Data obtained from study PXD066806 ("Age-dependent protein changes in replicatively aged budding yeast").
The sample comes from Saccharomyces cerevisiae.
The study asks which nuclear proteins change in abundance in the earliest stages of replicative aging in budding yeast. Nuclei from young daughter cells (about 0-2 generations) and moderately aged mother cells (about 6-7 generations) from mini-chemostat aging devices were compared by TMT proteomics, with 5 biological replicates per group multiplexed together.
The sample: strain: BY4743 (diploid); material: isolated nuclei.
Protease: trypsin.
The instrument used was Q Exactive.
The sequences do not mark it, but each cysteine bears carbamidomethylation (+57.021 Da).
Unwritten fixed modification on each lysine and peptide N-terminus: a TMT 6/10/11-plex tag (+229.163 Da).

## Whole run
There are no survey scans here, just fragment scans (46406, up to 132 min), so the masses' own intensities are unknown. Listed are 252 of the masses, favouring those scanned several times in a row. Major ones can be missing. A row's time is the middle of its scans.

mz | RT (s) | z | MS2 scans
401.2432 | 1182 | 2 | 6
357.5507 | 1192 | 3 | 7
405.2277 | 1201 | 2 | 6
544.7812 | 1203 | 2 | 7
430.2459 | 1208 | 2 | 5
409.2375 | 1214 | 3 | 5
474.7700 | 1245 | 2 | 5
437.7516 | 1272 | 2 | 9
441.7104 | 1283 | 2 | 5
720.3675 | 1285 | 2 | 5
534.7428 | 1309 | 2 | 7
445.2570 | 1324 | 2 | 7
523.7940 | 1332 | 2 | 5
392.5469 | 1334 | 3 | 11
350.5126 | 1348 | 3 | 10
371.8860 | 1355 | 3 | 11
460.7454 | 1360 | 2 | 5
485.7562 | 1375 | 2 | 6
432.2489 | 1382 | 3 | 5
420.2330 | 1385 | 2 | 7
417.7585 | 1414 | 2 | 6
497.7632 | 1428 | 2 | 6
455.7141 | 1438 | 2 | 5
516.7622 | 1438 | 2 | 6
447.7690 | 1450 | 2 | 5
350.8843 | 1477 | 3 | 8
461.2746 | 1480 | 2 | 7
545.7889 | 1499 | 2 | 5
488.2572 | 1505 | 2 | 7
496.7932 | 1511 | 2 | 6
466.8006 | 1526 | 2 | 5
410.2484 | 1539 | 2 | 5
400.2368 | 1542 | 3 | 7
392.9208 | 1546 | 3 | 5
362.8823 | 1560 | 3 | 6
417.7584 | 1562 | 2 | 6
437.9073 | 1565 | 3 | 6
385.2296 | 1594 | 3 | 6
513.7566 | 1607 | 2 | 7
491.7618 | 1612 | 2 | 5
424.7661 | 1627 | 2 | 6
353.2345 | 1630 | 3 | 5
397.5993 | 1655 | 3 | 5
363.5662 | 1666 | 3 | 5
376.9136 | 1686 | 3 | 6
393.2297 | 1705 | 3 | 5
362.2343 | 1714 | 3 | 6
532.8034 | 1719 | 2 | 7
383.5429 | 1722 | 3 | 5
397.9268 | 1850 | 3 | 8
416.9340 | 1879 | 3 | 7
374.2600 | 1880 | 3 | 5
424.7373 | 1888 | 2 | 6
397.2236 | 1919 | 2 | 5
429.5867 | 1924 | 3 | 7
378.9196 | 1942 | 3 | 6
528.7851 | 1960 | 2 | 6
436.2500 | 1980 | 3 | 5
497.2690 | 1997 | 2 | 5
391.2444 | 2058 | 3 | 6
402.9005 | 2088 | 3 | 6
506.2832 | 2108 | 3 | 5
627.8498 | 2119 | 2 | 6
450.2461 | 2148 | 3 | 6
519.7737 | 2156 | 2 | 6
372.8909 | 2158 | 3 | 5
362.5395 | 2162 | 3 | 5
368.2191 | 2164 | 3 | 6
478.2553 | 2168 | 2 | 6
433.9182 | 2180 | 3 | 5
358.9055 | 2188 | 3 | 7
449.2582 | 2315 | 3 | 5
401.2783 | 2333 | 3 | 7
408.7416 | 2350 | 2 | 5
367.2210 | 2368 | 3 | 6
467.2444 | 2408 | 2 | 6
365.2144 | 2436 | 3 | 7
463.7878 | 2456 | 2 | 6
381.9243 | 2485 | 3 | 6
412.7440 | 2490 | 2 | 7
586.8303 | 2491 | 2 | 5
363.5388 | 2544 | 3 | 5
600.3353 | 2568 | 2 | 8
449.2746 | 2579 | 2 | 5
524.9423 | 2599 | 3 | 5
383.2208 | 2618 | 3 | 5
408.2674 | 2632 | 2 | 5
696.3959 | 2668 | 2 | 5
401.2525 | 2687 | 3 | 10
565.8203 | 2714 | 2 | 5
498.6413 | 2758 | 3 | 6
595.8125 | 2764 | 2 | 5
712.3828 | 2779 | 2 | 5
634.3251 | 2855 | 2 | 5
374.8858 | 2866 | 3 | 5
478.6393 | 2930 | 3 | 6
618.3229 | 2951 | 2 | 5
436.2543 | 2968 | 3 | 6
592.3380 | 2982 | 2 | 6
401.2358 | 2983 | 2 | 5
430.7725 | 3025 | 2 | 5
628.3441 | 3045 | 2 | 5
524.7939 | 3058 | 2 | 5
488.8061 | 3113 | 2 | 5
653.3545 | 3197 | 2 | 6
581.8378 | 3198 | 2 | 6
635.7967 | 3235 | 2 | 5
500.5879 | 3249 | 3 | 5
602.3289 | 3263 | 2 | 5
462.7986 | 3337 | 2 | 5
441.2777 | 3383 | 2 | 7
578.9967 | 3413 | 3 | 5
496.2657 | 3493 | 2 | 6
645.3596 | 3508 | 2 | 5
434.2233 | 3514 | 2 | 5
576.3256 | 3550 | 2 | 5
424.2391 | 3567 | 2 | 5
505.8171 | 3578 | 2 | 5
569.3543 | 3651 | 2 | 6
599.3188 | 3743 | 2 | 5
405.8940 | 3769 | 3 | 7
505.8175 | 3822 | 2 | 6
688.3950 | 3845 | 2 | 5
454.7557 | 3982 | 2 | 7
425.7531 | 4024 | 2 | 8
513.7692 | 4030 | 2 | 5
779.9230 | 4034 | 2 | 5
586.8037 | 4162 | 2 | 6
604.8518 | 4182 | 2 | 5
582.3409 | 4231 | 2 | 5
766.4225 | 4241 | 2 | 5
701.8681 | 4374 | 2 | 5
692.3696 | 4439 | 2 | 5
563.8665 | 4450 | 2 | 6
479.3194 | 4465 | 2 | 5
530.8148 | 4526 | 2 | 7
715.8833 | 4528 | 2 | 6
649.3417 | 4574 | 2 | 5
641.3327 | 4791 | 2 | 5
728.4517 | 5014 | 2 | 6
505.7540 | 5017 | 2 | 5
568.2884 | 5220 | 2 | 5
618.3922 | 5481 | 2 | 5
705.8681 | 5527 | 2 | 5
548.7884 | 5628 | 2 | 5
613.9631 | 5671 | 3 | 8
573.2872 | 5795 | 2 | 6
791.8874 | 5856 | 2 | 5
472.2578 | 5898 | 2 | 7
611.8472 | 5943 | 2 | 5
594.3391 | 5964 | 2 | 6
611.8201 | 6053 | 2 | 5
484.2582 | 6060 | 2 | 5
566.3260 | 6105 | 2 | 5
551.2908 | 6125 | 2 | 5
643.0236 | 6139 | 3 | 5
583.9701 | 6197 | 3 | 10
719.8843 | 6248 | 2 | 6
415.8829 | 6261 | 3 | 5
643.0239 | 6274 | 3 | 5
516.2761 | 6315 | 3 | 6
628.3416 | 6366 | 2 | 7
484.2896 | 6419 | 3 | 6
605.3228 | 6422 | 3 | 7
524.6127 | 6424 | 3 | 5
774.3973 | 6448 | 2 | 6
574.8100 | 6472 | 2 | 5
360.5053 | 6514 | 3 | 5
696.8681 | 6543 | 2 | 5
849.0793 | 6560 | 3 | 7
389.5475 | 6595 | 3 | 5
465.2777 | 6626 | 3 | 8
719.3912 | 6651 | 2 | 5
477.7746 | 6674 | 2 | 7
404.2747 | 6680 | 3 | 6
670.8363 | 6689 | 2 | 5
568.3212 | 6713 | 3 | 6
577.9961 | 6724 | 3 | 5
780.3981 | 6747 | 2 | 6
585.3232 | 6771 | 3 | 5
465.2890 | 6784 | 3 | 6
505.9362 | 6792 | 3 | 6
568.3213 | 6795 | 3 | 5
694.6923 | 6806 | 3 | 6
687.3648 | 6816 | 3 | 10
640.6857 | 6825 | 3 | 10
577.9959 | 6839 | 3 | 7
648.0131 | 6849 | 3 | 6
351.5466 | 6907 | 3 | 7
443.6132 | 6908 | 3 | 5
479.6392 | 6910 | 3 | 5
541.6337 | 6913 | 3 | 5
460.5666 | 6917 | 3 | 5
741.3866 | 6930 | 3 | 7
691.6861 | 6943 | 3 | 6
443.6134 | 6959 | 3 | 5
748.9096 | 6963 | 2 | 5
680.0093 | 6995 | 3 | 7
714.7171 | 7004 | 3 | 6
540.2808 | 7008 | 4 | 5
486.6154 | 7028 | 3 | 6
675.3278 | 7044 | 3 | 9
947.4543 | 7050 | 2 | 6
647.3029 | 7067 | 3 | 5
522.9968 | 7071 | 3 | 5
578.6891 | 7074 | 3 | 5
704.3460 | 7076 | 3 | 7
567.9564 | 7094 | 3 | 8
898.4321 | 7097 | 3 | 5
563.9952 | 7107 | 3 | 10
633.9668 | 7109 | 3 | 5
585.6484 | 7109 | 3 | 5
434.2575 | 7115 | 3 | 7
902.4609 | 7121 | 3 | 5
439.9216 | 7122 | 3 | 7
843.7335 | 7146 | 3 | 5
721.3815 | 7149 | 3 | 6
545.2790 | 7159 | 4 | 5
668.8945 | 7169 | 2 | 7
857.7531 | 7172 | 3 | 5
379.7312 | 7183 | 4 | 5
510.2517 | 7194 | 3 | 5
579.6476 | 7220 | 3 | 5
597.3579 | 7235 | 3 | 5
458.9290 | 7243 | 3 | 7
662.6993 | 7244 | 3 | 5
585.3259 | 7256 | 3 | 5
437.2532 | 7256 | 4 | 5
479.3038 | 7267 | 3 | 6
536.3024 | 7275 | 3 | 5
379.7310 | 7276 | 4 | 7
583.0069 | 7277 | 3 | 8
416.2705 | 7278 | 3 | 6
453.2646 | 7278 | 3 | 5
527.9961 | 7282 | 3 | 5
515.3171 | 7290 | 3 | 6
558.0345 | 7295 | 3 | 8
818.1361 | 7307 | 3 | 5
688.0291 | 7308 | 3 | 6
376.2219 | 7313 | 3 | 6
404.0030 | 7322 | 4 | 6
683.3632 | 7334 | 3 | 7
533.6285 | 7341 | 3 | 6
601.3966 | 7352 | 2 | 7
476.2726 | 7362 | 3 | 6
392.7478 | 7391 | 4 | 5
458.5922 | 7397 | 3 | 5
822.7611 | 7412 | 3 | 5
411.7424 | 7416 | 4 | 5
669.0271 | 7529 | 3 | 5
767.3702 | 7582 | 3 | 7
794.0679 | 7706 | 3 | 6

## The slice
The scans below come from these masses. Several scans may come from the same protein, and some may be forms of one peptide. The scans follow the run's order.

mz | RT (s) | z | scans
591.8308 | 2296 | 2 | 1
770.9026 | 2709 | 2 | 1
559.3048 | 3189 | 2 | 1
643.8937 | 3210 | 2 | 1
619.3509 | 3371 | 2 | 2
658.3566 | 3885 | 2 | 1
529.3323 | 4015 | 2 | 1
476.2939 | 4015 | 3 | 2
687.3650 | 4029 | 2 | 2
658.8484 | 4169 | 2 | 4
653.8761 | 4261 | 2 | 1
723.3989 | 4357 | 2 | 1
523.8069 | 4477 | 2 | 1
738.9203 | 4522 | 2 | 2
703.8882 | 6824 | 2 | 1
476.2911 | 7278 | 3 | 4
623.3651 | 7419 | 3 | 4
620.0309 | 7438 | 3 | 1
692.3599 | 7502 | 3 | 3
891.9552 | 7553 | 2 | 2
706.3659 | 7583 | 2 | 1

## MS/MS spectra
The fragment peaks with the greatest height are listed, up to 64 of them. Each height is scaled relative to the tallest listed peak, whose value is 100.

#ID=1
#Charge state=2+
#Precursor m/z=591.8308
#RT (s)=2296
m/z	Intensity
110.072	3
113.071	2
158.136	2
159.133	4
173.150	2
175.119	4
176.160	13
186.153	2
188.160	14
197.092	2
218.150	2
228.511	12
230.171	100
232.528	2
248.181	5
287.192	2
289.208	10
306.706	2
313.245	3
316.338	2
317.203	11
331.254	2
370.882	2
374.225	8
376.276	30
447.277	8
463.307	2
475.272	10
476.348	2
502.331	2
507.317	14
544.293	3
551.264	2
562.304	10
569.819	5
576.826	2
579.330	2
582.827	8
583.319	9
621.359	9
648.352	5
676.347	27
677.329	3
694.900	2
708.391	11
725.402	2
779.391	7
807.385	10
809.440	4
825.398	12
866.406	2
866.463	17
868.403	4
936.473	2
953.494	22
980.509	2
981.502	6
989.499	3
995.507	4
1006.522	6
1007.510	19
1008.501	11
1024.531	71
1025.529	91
Top hit: SGTSNMK - 99%
Source protein: Glycogen phosphorylase (GPH1, P06738)
What each peak is:
- 230.171: whole tag
- 289.208: a1
- 317.203: b1
- 374.225: b2
- 376.276: y1
- 447.277: a3
- 475.272: b3
- 507.317: y2
- 544.293: b4-H2O
- 562.304: b4
- 582.827: prec-H2O²⁺
- 583.319: prec-NH3²⁺
- 621.359: y3
- 648.352: a5
- 676.347: b5
- 708.391: y4
- 779.391: a6
- 807.385: b6
- 809.440: y5
- 866.463: y6

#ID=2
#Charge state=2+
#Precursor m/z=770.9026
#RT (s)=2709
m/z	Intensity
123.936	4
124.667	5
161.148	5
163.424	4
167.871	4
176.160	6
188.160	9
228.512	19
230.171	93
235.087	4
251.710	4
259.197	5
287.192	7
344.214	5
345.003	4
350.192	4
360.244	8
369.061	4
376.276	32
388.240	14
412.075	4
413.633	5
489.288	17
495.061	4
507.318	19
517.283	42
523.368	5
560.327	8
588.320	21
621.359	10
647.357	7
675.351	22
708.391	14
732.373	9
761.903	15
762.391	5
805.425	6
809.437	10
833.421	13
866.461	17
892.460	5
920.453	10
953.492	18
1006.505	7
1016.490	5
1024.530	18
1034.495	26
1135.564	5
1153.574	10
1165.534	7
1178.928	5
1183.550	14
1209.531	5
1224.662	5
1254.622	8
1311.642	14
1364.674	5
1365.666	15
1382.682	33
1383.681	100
Compared with scan 1, the neutral mass is about 358.14 Da heavier. Recurring here: scan 1's y1, y2, y3, y4, y5 and y6. Shifted by that mass: scan 1's b1 to 675.351 (b5 here), b2 to 732.373 (b6 here), b3 to 833.421 (b7 here), b4 to 920.453 (b8 here), b5 to 1034.495 (b9 here).
Top hit: GTEASGTSNMK - 99%
Source protein: Glycogen phosphorylase (GPH1, P06738)
What each peak is:
- 230.171: whole tag
- 259.197: a1
- 287.192: b1
- 360.244: a2
- 376.276: y1
- 388.240: b2
- 489.288: a3
- 507.318: y2
- 517.283: b3
- 560.327: a4
- 588.320: b4
- 621.359: y3
- 647.357: a5
- 675.351: b5
- 708.391: y4
- 732.373: b6
- 761.903: prec-H2O²⁺
- 762.391: prec-NH3²⁺
- 805.425: a7
- 809.437: y5
- 833.421: b7
- 866.461: y6
- 892.460: a8
- 920.453: b8
- 953.492: y7
- 1006.505: a9
- 1016.490: b9-H2O
- 1024.530: y8
- 1034.495: b9
- 1135.564: y9-H2O
- 1153.574: y9
- 1165.534: b10
- 1254.622: y10

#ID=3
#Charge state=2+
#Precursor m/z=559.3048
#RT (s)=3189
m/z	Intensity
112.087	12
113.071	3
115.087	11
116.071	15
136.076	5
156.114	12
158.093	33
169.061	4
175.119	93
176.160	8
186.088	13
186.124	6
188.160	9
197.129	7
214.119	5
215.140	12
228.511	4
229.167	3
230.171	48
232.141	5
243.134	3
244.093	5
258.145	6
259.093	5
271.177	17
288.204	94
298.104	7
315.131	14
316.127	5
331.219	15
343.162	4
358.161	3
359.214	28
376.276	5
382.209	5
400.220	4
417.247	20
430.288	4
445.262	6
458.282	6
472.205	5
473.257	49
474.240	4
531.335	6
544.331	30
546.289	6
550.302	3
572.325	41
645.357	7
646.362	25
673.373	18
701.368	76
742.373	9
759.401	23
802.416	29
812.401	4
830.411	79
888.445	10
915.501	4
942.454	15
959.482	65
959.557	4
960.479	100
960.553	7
Top hit: ENVEELR - 99%
Source protein: Glycogen phosphorylase (GPH1, P06738)
What each peak is:
- 112.087: imm R-NH3
- 158.093: y1-NH3
- 175.119: y1
- 186.124: int NV-CO
- 214.119: int NV
- 215.140: int EL-CO
- 230.171: whole tag
- 243.134: int EL
- 259.093: int EE
- 271.177: y2-NH3
- 288.204: y2
- 331.219: a1
- 343.162: int NVE
- 358.161: int VEE
- 359.214: b1
- 400.220: y3-NH3
- 417.247: y3
- 445.262: a2
- 472.205: int NVEE
- 473.257: b2
- 544.331: a3
- 546.289: y4
- 550.302: prec-H2O²⁺
- 572.325: b3
- 645.357: y5
- 673.373: a4
- 701.368: b4
- 742.373: y6-NH3
- 759.401: y6
- 802.416: a5
- 812.401: b5-H2O
- 830.411: b5

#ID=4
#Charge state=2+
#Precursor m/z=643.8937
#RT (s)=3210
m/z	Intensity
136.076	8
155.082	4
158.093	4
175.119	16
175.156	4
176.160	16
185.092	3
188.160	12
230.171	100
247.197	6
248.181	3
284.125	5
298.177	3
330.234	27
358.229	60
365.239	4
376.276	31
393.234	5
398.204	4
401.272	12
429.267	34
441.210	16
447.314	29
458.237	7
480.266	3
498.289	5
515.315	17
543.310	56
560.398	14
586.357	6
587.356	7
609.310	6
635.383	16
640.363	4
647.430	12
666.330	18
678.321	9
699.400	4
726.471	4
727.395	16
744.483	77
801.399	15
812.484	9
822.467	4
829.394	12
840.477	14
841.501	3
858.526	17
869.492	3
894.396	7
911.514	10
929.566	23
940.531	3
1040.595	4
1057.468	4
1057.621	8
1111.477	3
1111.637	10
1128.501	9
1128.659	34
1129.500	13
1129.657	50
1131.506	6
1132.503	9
Top hit: QANPSLAK - 99%
Source protein: Glycogen phosphorylase (GPH1, P06738)
What each peak is:
- 185.092: int PS
- 230.171: whole tag
- 298.177: int PSL
- 330.234: a1
- 358.229: b1
- 376.276: y1
- 401.272: a2
- 429.267: b2
- 447.314: y2
- 515.315: a3
- 543.310: b3
- 560.398: y3
- 635.383: prec-NH3²⁺
- 640.363: b4
- 647.430: y4
- 699.400: a5
- 726.471: y5-H2O
- 727.395: b5
- 744.483: y5
- 812.484: a6
- 822.467: b6-H2O
- 840.477: b6
- 841.501: y6-NH3
- 858.526: y6
- 911.514: b7
- 929.566: y7

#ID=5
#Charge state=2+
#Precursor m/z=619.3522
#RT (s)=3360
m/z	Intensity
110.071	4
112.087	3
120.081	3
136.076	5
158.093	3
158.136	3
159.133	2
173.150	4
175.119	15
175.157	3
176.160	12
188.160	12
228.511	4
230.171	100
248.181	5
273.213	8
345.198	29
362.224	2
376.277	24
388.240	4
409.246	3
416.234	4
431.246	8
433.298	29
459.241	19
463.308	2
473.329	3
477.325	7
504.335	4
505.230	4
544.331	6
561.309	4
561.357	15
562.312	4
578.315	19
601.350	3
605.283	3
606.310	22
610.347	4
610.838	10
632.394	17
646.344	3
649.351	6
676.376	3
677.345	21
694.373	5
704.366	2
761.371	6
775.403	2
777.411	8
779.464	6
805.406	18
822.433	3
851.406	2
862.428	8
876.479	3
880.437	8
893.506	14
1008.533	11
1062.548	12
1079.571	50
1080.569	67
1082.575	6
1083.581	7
Top hit: DNFAQGK - 99%
Source protein: Glycogen phosphorylase (GPH1, P06738)
What each peak is:
- 120.081: imm F
- 230.171: whole tag
- 345.198: b1
- 376.277: y1
- 431.246: a2
- 433.298: y2
- 459.241: b2
- 544.331: y3-NH3
- 561.357: y3
- 578.315: a3
- 606.310: b3
- 610.347: prec-H2O²⁺
- 610.838: prec-NH3²⁺
- 632.394: y4
- 649.351: a4
- 677.345: b4
- 777.411: a5
- 779.464: y5
- 805.406: b5
- 862.428: b6
- 876.479: y6-NH3
- 893.506: y6

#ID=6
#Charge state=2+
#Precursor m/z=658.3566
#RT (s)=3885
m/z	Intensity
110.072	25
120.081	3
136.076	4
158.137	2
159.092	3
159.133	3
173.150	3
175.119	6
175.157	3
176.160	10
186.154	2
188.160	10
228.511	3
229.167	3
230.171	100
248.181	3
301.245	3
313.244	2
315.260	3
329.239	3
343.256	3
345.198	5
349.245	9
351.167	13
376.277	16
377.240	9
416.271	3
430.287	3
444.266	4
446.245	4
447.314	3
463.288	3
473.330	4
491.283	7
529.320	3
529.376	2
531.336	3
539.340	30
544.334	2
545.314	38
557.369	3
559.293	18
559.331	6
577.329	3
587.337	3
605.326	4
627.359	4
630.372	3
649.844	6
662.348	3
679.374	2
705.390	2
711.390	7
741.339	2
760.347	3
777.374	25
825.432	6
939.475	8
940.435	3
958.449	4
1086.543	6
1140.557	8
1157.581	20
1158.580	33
Top hit: FNNGDYK - 99%
Source protein: Glycogen phosphorylase (GPH1, P06738)
What each peak is:
- 120.081: imm F
- 136.076: imm Y
- 230.171: whole tag
- 349.245: a1
- 376.277: y1
- 377.240: b1
- 463.288: a2
- 491.283: b2
- 539.340: y2
- 577.329: a3
- 605.326: b3
- 649.844: prec-NH3²⁺
- 662.348: b4
- 711.390: y4
- 760.347: b5-NH3
- 777.374: b5
- 825.432: y5
- 939.475: y6
- 940.435: b6

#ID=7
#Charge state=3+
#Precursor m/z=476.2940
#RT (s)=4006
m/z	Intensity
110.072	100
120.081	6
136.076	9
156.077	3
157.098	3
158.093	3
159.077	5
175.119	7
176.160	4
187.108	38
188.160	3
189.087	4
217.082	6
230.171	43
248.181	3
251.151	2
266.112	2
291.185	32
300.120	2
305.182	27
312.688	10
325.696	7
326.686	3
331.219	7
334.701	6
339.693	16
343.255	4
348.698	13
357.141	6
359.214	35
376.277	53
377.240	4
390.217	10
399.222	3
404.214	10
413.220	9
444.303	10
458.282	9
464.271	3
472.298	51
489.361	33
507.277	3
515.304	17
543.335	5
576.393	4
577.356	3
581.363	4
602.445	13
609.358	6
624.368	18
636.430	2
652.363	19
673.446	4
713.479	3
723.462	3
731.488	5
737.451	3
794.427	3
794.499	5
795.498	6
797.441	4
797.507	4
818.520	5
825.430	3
Top hit: ELHSELIK - 99%
Source protein: Glycogen phosphorylase (GPH1, P06738)
What each peak is:
- 110.072: imm H
- 189.087: int SE-CO
- 217.082: int SE
- 230.171: whole tag
- 251.151: int LH
- 305.182: b3²⁺
- 331.219: a1
- 339.693: b4-H2O²⁺
- 348.698: b4²⁺
- 359.214: b1
- 376.277: y1
- 404.214: b5-H2O²⁺
- 413.220: b5²⁺
- 444.303: a2
- 472.298: b2
- 489.361: y2
- 581.363: a3
- 602.445: y3
- 609.358: b3
- 713.479: y4-H2O
- 731.488: y4
- 797.441: a5
- 818.520: y5
- 825.430: b5

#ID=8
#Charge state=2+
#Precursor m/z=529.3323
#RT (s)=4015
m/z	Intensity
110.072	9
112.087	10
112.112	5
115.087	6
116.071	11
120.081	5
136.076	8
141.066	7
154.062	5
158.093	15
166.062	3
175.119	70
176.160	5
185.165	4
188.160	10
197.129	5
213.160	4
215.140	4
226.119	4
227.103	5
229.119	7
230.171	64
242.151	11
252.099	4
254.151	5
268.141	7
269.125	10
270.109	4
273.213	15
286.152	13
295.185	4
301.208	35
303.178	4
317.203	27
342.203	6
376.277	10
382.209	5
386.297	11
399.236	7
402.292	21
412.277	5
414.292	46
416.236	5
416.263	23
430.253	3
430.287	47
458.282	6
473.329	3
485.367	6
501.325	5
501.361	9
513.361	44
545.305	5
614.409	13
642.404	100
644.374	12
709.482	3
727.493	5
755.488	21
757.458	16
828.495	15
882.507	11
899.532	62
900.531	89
Top hit: AIVELQR - 99%
Source protein: Glycogen phosphorylase (GPH1, P06738)
What each peak is:
- 112.087: imm R-NH3
- 158.093: y1-NH3
- 175.119: y1
- 185.165: int IV-CO
- 213.160: int IV
- 229.119: int VE
- 230.171: whole tag
- 242.151: int LQ
- 273.213: a1
- 286.152: y2-NH3
- 301.208: b1
- 303.178: y2
- 342.203: int IVE
- 386.297: a2
- 399.236: y3-NH3
- 414.292: b2
- 416.263: y3
- 485.367: a3
- 513.361: b3
- 545.305: y4
- 614.409: a4
- 642.404: b4
- 644.374: y5
- 727.493: a5
- 755.488: b5
- 757.458: y6

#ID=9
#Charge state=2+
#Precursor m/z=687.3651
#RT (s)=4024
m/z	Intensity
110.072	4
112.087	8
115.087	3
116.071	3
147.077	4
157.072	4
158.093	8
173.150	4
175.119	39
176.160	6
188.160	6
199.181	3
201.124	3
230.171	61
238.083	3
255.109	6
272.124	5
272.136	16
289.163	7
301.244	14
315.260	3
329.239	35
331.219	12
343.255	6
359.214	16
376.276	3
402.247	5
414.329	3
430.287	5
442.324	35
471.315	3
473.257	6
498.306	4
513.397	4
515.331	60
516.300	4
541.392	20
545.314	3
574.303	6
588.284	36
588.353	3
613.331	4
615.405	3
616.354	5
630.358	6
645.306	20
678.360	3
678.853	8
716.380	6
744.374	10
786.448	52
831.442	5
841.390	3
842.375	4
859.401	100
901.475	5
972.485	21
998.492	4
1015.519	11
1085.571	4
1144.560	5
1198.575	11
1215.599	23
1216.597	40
Top hit: ENDGVDIINR - 99%
Source protein: Glycogen phosphorylase (GPH1, P06738)
What each peak is:
- 112.087: imm R-NH3
- 158.093: y1-NH3
- 175.119: y1
- 230.171: whole tag
- 272.124: int DGV
- 272.136: y2-NH3
- 289.163: y2
- 331.219: a1
- 359.214: b1
- 402.247: y3
- 473.257: b2
- 498.306: y4-NH3
- 515.331: y4
- 588.284: b3
- 613.331: y5-NH3
- 630.358: y5
- 645.306: b4
- 678.360: prec-H2O²⁺
- 678.853: prec-NH3²⁺
- 716.380: a5
- 744.374: b5
- 786.448: y7
- 841.390: b6-H2O
- 842.375: b6-NH3
- 859.401: b6
- 901.475: y8
- 972.485: b7
- 998.492: y9-NH3
- 1015.519: y9
- 1085.571: b8

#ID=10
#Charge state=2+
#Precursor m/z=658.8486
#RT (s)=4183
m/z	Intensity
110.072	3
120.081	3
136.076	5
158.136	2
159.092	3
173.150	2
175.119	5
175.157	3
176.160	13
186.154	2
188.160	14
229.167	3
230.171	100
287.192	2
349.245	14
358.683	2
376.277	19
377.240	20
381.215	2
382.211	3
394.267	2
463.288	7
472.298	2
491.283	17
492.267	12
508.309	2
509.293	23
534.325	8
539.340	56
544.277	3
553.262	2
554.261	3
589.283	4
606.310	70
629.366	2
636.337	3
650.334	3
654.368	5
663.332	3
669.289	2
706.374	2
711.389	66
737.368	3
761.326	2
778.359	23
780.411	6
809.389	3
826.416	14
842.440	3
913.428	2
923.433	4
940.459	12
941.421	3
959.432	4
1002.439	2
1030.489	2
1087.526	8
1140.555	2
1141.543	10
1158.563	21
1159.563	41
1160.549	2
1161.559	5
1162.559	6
Against scan 6, the neutral mass is about 0.98 Da heavier. The peaks in common include scan 6's b1, b2, y1, y2 and y4. Moved by the same mass: that scan's b3 to 606.310, b4 to 663.332, b5 to 778.359, b6 to 941.421, y5 to 826.416.
Top hit: FNN[Deamidated]GDYK - 99%
Source protein: Glycogen phosphorylase (GPH1, P06738)
What each peak is:
- 120.081: imm F
- 136.076: imm Y
- 230.171: whole tag
- 349.245: a1
- 376.277: y1
- 377.240: b1
- 463.288: a2
- 491.283: b2
- 539.340: y2
- 589.283: b3-NH3
- 606.310: b3
- 650.334: prec-NH3²⁺
- 654.368: y3
- 663.332: b4
- 711.389: y4
- 761.326: b5-NH3
- 778.359: b5
- 809.389: y5-NH3
- 826.416: y5
- 913.428: a6
- 923.433: y6-NH3
- 940.459: y6
- 941.421: b6

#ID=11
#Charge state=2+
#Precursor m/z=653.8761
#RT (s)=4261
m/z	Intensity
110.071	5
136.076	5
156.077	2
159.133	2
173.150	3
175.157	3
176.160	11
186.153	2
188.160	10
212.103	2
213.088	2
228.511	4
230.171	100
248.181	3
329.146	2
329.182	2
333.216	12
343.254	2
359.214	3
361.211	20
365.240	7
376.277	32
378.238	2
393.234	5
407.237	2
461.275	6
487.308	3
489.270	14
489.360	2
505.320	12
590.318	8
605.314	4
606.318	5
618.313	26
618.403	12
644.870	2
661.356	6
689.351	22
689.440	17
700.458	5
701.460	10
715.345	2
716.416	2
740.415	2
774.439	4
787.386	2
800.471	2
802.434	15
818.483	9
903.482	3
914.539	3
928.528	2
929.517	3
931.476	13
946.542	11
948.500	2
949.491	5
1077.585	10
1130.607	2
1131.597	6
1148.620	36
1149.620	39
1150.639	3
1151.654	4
Top hit: MQEALEK - 99%
Source protein: Glycogen phosphorylase (GPH1, P06738)
What each peak is:
- 230.171: whole tag
- 329.146: int QEA
- 333.216: a1
- 361.211: b1
- 376.277: y1
- 461.275: a2
- 487.308: y2-H2O
- 489.270: b2
- 505.320: y2
- 590.318: a3
- 618.313: b3
- 618.403: y3
- 644.870: prec-H2O²⁺
- 661.356: a4
- 689.351: b4
- 689.440: y4
- 774.439: a5
- 800.471: y5-H2O
- 802.434: b5
- 818.483: y5
- 903.482: a6
- 928.528: y6-H2O
- 929.517: y6-NH3
- 931.476: b6
- 946.542: y6

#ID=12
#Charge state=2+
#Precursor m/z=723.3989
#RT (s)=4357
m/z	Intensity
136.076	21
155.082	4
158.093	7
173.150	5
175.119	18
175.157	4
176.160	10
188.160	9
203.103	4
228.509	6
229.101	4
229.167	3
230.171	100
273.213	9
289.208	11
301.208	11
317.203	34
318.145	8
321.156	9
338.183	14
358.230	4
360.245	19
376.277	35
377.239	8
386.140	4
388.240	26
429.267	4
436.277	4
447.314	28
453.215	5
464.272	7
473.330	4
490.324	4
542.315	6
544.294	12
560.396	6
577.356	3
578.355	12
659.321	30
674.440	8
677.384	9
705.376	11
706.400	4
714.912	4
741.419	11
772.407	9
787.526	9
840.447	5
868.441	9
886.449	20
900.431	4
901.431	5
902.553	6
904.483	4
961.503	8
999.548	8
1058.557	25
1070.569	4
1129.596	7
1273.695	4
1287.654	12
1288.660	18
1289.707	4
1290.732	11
Top hit: SAPGYYMAK - 99%
Source protein: Glycogen phosphorylase (GPH1, P06738)
What each peak is:
- 136.076: imm Y
- 230.171: whole tag
- 289.208: a1
- 317.203: b1
- 318.145: int PGY
- 360.245: a2
- 376.277: y1
- 388.240: b2
- 447.314: y2
- 542.315: b4
- 578.355: y3
- 677.384: a5
- 705.376: b5
- 741.419: y4
- 840.447: a6
- 868.441: b6
- 904.483: y5
- 961.503: y6
- 1058.557: y7
- 1129.596: y8

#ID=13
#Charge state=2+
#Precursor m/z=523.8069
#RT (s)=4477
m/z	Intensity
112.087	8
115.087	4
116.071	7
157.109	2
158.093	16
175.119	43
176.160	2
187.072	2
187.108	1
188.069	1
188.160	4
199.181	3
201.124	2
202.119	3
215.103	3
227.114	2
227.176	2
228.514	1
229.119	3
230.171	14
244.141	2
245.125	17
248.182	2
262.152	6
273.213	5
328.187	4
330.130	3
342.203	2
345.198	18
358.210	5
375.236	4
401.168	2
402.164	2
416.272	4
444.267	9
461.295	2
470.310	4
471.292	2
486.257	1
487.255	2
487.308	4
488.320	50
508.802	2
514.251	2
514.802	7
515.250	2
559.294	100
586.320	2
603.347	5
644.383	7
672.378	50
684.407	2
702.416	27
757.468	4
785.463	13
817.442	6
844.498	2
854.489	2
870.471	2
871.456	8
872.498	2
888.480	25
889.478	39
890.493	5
Top hit: DVDLLSR - 99%
Source protein: Glycogen phosphorylase (GPH1, P06738)
What each peak is:
- 112.087: imm R-NH3
- 157.109: y1-H2O
- 158.093: y1-NH3
- 175.119: y1
- 187.108: int VD-CO
- 199.181: int LL-CO
- 201.124: int LS
- 215.103: int VD
- 227.176: int LL
- 229.119: int DL
- 230.171: whole tag
- 244.141: y2-H2O
- 245.125: y2-NH3
- 262.152: y2
- 328.187: int VDL
- 342.203: int DLL
- 345.198: b1
- 358.210: y3-NH3
- 375.236: y3
- 416.272: a2
- 444.267: b2
- 470.310: y4-H2O
- 471.292: y4-NH3
- 488.320: y4
- 514.802: prec-H2O²⁺
- 559.294: b3
- 586.320: y5-NH3
- 603.347: y5
- 644.383: a4
- 672.378: b4
- 684.407: y6-H2O
- 702.416: y6
- 757.468: a5
- 785.463: b5
- 844.498: a6
- 854.489: b6-H2O
- 872.498: b6

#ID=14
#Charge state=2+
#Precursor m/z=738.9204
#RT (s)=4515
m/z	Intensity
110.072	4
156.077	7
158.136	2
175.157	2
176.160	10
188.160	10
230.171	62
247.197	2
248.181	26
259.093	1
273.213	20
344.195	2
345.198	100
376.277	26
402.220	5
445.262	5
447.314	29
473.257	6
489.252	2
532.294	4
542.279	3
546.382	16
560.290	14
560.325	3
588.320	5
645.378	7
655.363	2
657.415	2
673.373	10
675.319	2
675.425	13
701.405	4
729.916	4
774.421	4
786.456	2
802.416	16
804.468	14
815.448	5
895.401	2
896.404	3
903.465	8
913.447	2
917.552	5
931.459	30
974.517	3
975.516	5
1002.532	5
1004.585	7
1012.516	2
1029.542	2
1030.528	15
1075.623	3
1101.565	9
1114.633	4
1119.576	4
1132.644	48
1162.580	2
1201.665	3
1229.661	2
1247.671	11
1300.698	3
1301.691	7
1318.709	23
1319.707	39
Top hit: N[Deamidated]GASIEEVAK - 99%
Source protein: Glycogen phosphorylase (GPH1, P06738)
What each peak is:
- 230.171: whole tag
- 259.093: int EE
- 345.198: b1
- 376.277: y1
- 402.220: b2
- 445.262: a3
- 447.314: y2
- 473.257: b3
- 532.294: a4
- 542.279: b4-H2O
- 546.382: y3
- 560.290: b4
- 645.378: a5
- 655.363: b5-H2O
- 657.415: y4-H2O
- 673.373: b5
- 675.425: y4
- 729.916: prec-H2O²⁺
- 774.421: a6
- 786.456: y5-H2O
- 802.416: b6
- 804.468: y5
- 903.465: a7
- 913.447: b7-H2O
- 917.552: y6
- 931.459: b7
- 1002.532: a8
- 1004.585: y7
- 1012.516: b8-H2O
- 1030.528: b8
- 1075.623: y8
- 1101.565: b9
- 1114.633: y9-H2O
- 1132.644: y9

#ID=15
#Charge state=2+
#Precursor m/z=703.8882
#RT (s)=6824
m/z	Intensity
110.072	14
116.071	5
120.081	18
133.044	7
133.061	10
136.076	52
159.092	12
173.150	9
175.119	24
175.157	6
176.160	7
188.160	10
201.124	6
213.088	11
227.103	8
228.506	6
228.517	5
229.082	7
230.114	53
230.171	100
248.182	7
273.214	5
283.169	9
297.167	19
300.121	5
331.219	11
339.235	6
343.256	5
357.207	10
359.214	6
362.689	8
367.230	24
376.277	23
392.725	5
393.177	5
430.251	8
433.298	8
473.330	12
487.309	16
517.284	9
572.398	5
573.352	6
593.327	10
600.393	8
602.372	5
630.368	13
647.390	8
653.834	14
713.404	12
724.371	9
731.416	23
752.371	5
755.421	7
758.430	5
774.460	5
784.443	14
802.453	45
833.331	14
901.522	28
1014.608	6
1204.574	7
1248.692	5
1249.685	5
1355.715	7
Top hit: AESITAVLYPN - 99%
Source protein: Glycogen phosphorylase (GPH1, P06738)
What each peak is:
- 133.061: y1
- 136.076: imm Y
- 213.088: y2-NH3
- 230.114: y2
- 230.171: whole tag
- 273.214: a1
- 393.177: y3
- 430.251: b2
- 517.284: b3
- 602.372: a4
- 630.368: b4
- 713.404: b5-H2O
- 731.416: b5
- 774.460: a6
- 784.443: b6-H2O
- 802.453: b6
- 901.522: b7
- 1014.608: b8

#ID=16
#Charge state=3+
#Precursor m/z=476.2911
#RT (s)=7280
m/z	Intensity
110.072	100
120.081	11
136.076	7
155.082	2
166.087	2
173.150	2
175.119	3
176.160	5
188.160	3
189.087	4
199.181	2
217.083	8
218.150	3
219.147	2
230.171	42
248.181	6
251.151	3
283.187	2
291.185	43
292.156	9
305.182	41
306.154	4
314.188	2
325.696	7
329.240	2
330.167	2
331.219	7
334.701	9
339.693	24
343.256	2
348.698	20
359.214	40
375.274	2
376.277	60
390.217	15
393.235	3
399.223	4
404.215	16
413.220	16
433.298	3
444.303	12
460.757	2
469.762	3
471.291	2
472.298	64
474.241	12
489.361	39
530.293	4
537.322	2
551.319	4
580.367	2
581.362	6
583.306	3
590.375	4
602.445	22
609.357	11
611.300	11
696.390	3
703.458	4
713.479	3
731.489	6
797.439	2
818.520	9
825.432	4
Same precursor as scan 7, but 55 min later. Shared peaks include that scan's b4²⁺, b5, b5²⁺, y1, y2, y3, y4 and y5.
Top hit: ELHSELIK - 99%
Source protein: Glycogen phosphorylase (GPH1, P06738)
What each peak is:
- 110.072: imm H
- 189.087: int SE-CO
- 217.083: int SE
- 230.171: whole tag
- 251.151: int LH
- 305.182: b3²⁺
- 330.167: int SEL
- 331.219: a1
- 339.693: b4-H2O²⁺
- 348.698: b4²⁺
- 359.214: b1
- 376.277: y1
- 404.215: b5-H2O²⁺
- 413.220: b5²⁺
- 444.303: a2
- 460.757: b6-H2O²⁺
- 469.762: b6²⁺
- 472.298: b2
- 489.361: y2
- 581.362: a3
- 602.445: y3
- 609.357: b3
- 696.390: b4
- 713.479: y4-H2O
- 731.489: y4
- 797.439: a5
- 818.520: y5
- 825.432: b5

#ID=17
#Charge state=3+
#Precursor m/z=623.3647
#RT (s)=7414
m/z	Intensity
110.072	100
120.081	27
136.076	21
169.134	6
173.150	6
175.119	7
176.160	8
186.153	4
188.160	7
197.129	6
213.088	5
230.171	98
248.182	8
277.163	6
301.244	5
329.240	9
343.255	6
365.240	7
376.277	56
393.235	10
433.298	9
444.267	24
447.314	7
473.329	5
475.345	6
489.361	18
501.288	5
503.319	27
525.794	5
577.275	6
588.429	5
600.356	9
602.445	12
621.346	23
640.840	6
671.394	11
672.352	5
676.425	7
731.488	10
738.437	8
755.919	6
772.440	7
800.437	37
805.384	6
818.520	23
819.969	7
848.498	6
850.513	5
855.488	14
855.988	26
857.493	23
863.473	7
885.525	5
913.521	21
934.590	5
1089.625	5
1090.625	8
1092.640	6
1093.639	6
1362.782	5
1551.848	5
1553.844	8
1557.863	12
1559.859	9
Compared with scan 7, this peptide measures about 441.21 Da heavier. Shared peaks include that scan's y1, y2, y3, y4 and y5. Shifted by that mass, divided by the ion's charge: scan 7's b1 to 800.437 (b6 here), b2 to 913.521 (b7 here), b3²⁺ to 525.794 (b8²⁺ here).
Top hit: VN[Deamidated]GVAELHSELIK - 99%
Source protein: Glycogen phosphorylase (GPH1, P06738)
What each peak is:
- 110.072: imm H
- 230.171: whole tag
- 301.244: a1
- 329.240: b1
- 376.277: y1
- 444.267: b2
- 489.361: y2
- 501.288: b3
- 525.794: b8²⁺
- 600.356: b4
- 602.445: y3
- 671.394: b5
- 731.488: y4
- 772.440: a6
- 800.437: b6
- 818.520: y5
- 885.525: a7
- 913.521: b7

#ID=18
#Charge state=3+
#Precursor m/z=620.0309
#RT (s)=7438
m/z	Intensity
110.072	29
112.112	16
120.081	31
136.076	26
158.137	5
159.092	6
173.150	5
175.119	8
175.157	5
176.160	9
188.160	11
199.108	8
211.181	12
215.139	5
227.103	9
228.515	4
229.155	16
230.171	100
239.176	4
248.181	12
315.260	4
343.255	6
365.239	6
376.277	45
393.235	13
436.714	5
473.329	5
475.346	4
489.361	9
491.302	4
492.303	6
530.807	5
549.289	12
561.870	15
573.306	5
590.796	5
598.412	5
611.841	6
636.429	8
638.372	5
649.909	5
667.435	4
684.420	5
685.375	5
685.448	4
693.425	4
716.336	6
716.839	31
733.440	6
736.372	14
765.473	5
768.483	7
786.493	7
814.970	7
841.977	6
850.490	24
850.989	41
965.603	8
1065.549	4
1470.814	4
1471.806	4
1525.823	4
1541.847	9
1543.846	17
Top hit: YVEDKEFLK - 99%
Source protein: Glycogen phosphorylase (GPH1, P06738)
What each peak is:
- 120.081: imm F
- 136.076: imm Y
- 230.171: whole tag
- 365.239: a1
- 376.277: y1
- 393.235: b1
- 489.361: y2
- 492.303: b2
- 561.870: y5²⁺
- 611.841: b6²⁺
- 636.429: y3
- 685.375: b7²⁺
- 733.440: y8²⁺
- 736.372: b4
- 765.473: y4

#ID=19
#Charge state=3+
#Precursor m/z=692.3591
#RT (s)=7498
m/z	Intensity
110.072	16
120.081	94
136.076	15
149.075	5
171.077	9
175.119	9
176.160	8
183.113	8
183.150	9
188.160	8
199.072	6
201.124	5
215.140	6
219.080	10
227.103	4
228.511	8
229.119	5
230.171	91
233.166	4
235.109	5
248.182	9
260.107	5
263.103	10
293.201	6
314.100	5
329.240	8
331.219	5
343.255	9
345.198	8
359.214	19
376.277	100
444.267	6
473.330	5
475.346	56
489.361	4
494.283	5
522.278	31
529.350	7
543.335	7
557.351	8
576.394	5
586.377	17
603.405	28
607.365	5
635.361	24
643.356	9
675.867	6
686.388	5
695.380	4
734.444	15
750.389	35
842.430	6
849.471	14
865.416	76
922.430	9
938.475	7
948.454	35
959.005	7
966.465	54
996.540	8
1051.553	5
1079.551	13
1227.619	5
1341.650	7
Top hit: EYLDDTLFDMQVK - 99%
Source protein: Glycogen phosphorylase (GPH1, P06738)
What each peak is:
- 120.081: imm F
- 136.076: imm Y
- 201.124: int LD-CO
- 215.140: int TL
- 229.119: int LD
- 230.171: whole tag
- 235.109: int FD-CO
- 260.107: int MQ
- 263.103: int FD
- 331.219: a1
- 359.214: b1
- 376.277: y1
- 475.346: y2
- 494.283: a2
- 522.278: b2
- 586.377: y3-NH3
- 603.405: y3
- 607.365: a3
- 635.361: b3
- 734.444: y4
- 750.389: b4
- 849.471: y5
- 865.416: b5
- 938.475: a6
- 948.454: b6-H2O
- 966.465: b6
- 996.540: y6
- 1051.553: a7
- 1079.551: b7
- 1341.650: b9

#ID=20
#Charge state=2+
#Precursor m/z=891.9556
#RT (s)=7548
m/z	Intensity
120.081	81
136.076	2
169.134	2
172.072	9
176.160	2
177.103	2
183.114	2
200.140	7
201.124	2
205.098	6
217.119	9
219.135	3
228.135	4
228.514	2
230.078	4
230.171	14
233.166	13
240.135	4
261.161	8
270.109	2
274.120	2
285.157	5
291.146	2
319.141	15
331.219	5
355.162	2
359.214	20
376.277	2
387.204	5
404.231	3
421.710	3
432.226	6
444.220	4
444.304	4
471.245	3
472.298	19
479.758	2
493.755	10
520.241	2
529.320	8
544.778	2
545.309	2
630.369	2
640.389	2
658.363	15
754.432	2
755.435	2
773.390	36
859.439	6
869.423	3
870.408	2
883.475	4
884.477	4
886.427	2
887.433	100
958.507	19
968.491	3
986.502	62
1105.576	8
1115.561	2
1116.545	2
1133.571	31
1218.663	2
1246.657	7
Top hit: EIGEDNVFLFGNLS - 99%
Source protein: Glycogen phosphorylase (GPH1, P06738)
What each peak is:
- 120.081: imm F
- 172.072: int GN
- 177.103: int FG-CO
- 200.140: int NL-CO
- 201.124: y2-H2O
- 205.098: int FG
- 219.135: y2
- 228.135: int NL
- 230.078: int DN
- 230.171: whole tag
- 233.166: int FL-CO
- 261.161: int FL
- 285.157: int GNL
- 319.141: int FGN
- 331.219: a1
- 359.214: b1
- 432.226: int LFGN
- 444.304: a2
- 472.298: b2
- 520.241: y5-NH3
- 529.320: b3
- 630.369: a4
- 658.363: b4
- 773.390: b5
- 859.439: a6
- 869.423: b6-H2O
- 870.408: b6-NH3
- 887.433: b6
- 958.507: a7
- 968.491: b7-H2O
- 986.502: b7
- 1105.576: a8
- 1115.561: b8-H2O
- 1116.545: b8-NH3
- 1133.571: b8
- 1218.663: a9
- 1246.657: b9

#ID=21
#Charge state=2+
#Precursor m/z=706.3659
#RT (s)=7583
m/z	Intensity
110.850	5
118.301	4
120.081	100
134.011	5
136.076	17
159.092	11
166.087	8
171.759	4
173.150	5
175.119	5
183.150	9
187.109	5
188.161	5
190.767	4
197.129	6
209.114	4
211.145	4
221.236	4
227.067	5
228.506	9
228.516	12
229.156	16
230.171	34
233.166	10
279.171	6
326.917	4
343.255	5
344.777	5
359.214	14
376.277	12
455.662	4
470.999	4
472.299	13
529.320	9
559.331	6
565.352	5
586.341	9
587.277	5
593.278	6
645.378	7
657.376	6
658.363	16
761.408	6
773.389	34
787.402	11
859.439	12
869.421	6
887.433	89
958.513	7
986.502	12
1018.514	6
Against scan 20, this peptide measures about 371.18 Da lighter. Shared peaks include scan 20's b1, b2, b3, b4, b5, b6 and b7.
Top hit: EIGEDNVFLF - 99%
Source protein: Glycogen phosphorylase (GPH1, P06738)
What each peak is:
- 120.081: imm F
- 166.087: y1
- 230.171: whole tag
- 279.171: y2
- 359.214: b1
- 472.299: b2
- 529.320: b3
- 658.363: b4
- 773.389: b5
- 859.439: a6
- 869.421: b6-H2O
- 887.433: b6
- 958.513: a7
- 986.502: b7

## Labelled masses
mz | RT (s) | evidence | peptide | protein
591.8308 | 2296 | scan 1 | SGTSNMK | GPH1
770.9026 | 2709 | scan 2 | GTEASGTSNMK | GPH1
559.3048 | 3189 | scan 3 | ENVEELR | GPH1
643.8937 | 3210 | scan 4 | QANPSLAK | GPH1
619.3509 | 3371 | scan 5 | DNFAQGK | GPH1
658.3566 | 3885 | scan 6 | FNNGDYK | GPH1
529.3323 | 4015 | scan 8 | AIVELQR | GPH1
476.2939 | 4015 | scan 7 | ELHSELIK | GPH1
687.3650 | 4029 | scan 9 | ENDGVDIINR | GPH1
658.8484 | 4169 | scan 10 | FNN[Deamidated]GDYK | GPH1
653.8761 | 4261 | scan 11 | MQEALEK | GPH1
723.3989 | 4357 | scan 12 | SAPGYYMAK | GPH1
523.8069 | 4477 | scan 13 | DVDLLSR | GPH1
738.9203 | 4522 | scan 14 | N[Deamidated]GASIEEVAK | GPH1
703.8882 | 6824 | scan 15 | AESITAVLYPN | GPH1
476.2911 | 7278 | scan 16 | ELHSELIK | GPH1
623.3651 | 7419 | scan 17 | VN[Deamidated]GVAELHSELIK | GPH1
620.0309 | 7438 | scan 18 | YVEDKEFLK | GPH1
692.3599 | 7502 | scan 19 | EYLDDTLFDMQVK | GPH1
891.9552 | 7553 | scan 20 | EIGEDNVFLFGNLS | GPH1
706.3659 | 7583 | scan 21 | EIGEDNVFLF | GPH1

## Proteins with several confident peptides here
- Scans 1, 2, 3, 4, 5, 6, 7, 8, 9, 10, 11, 12, 13, 14, 15, 16, 17, 18, 19, 20 and 21: 19 peptides of Glycogen phosphorylase (GPH1, P06738). These scans cover residues 316-322, 331-348, 396-402, 431-437, 472-478, 504-516, 547-554, 580-588, 608-630, 658-667, 680-688, 741-751 and 773-793 of its 902 residues.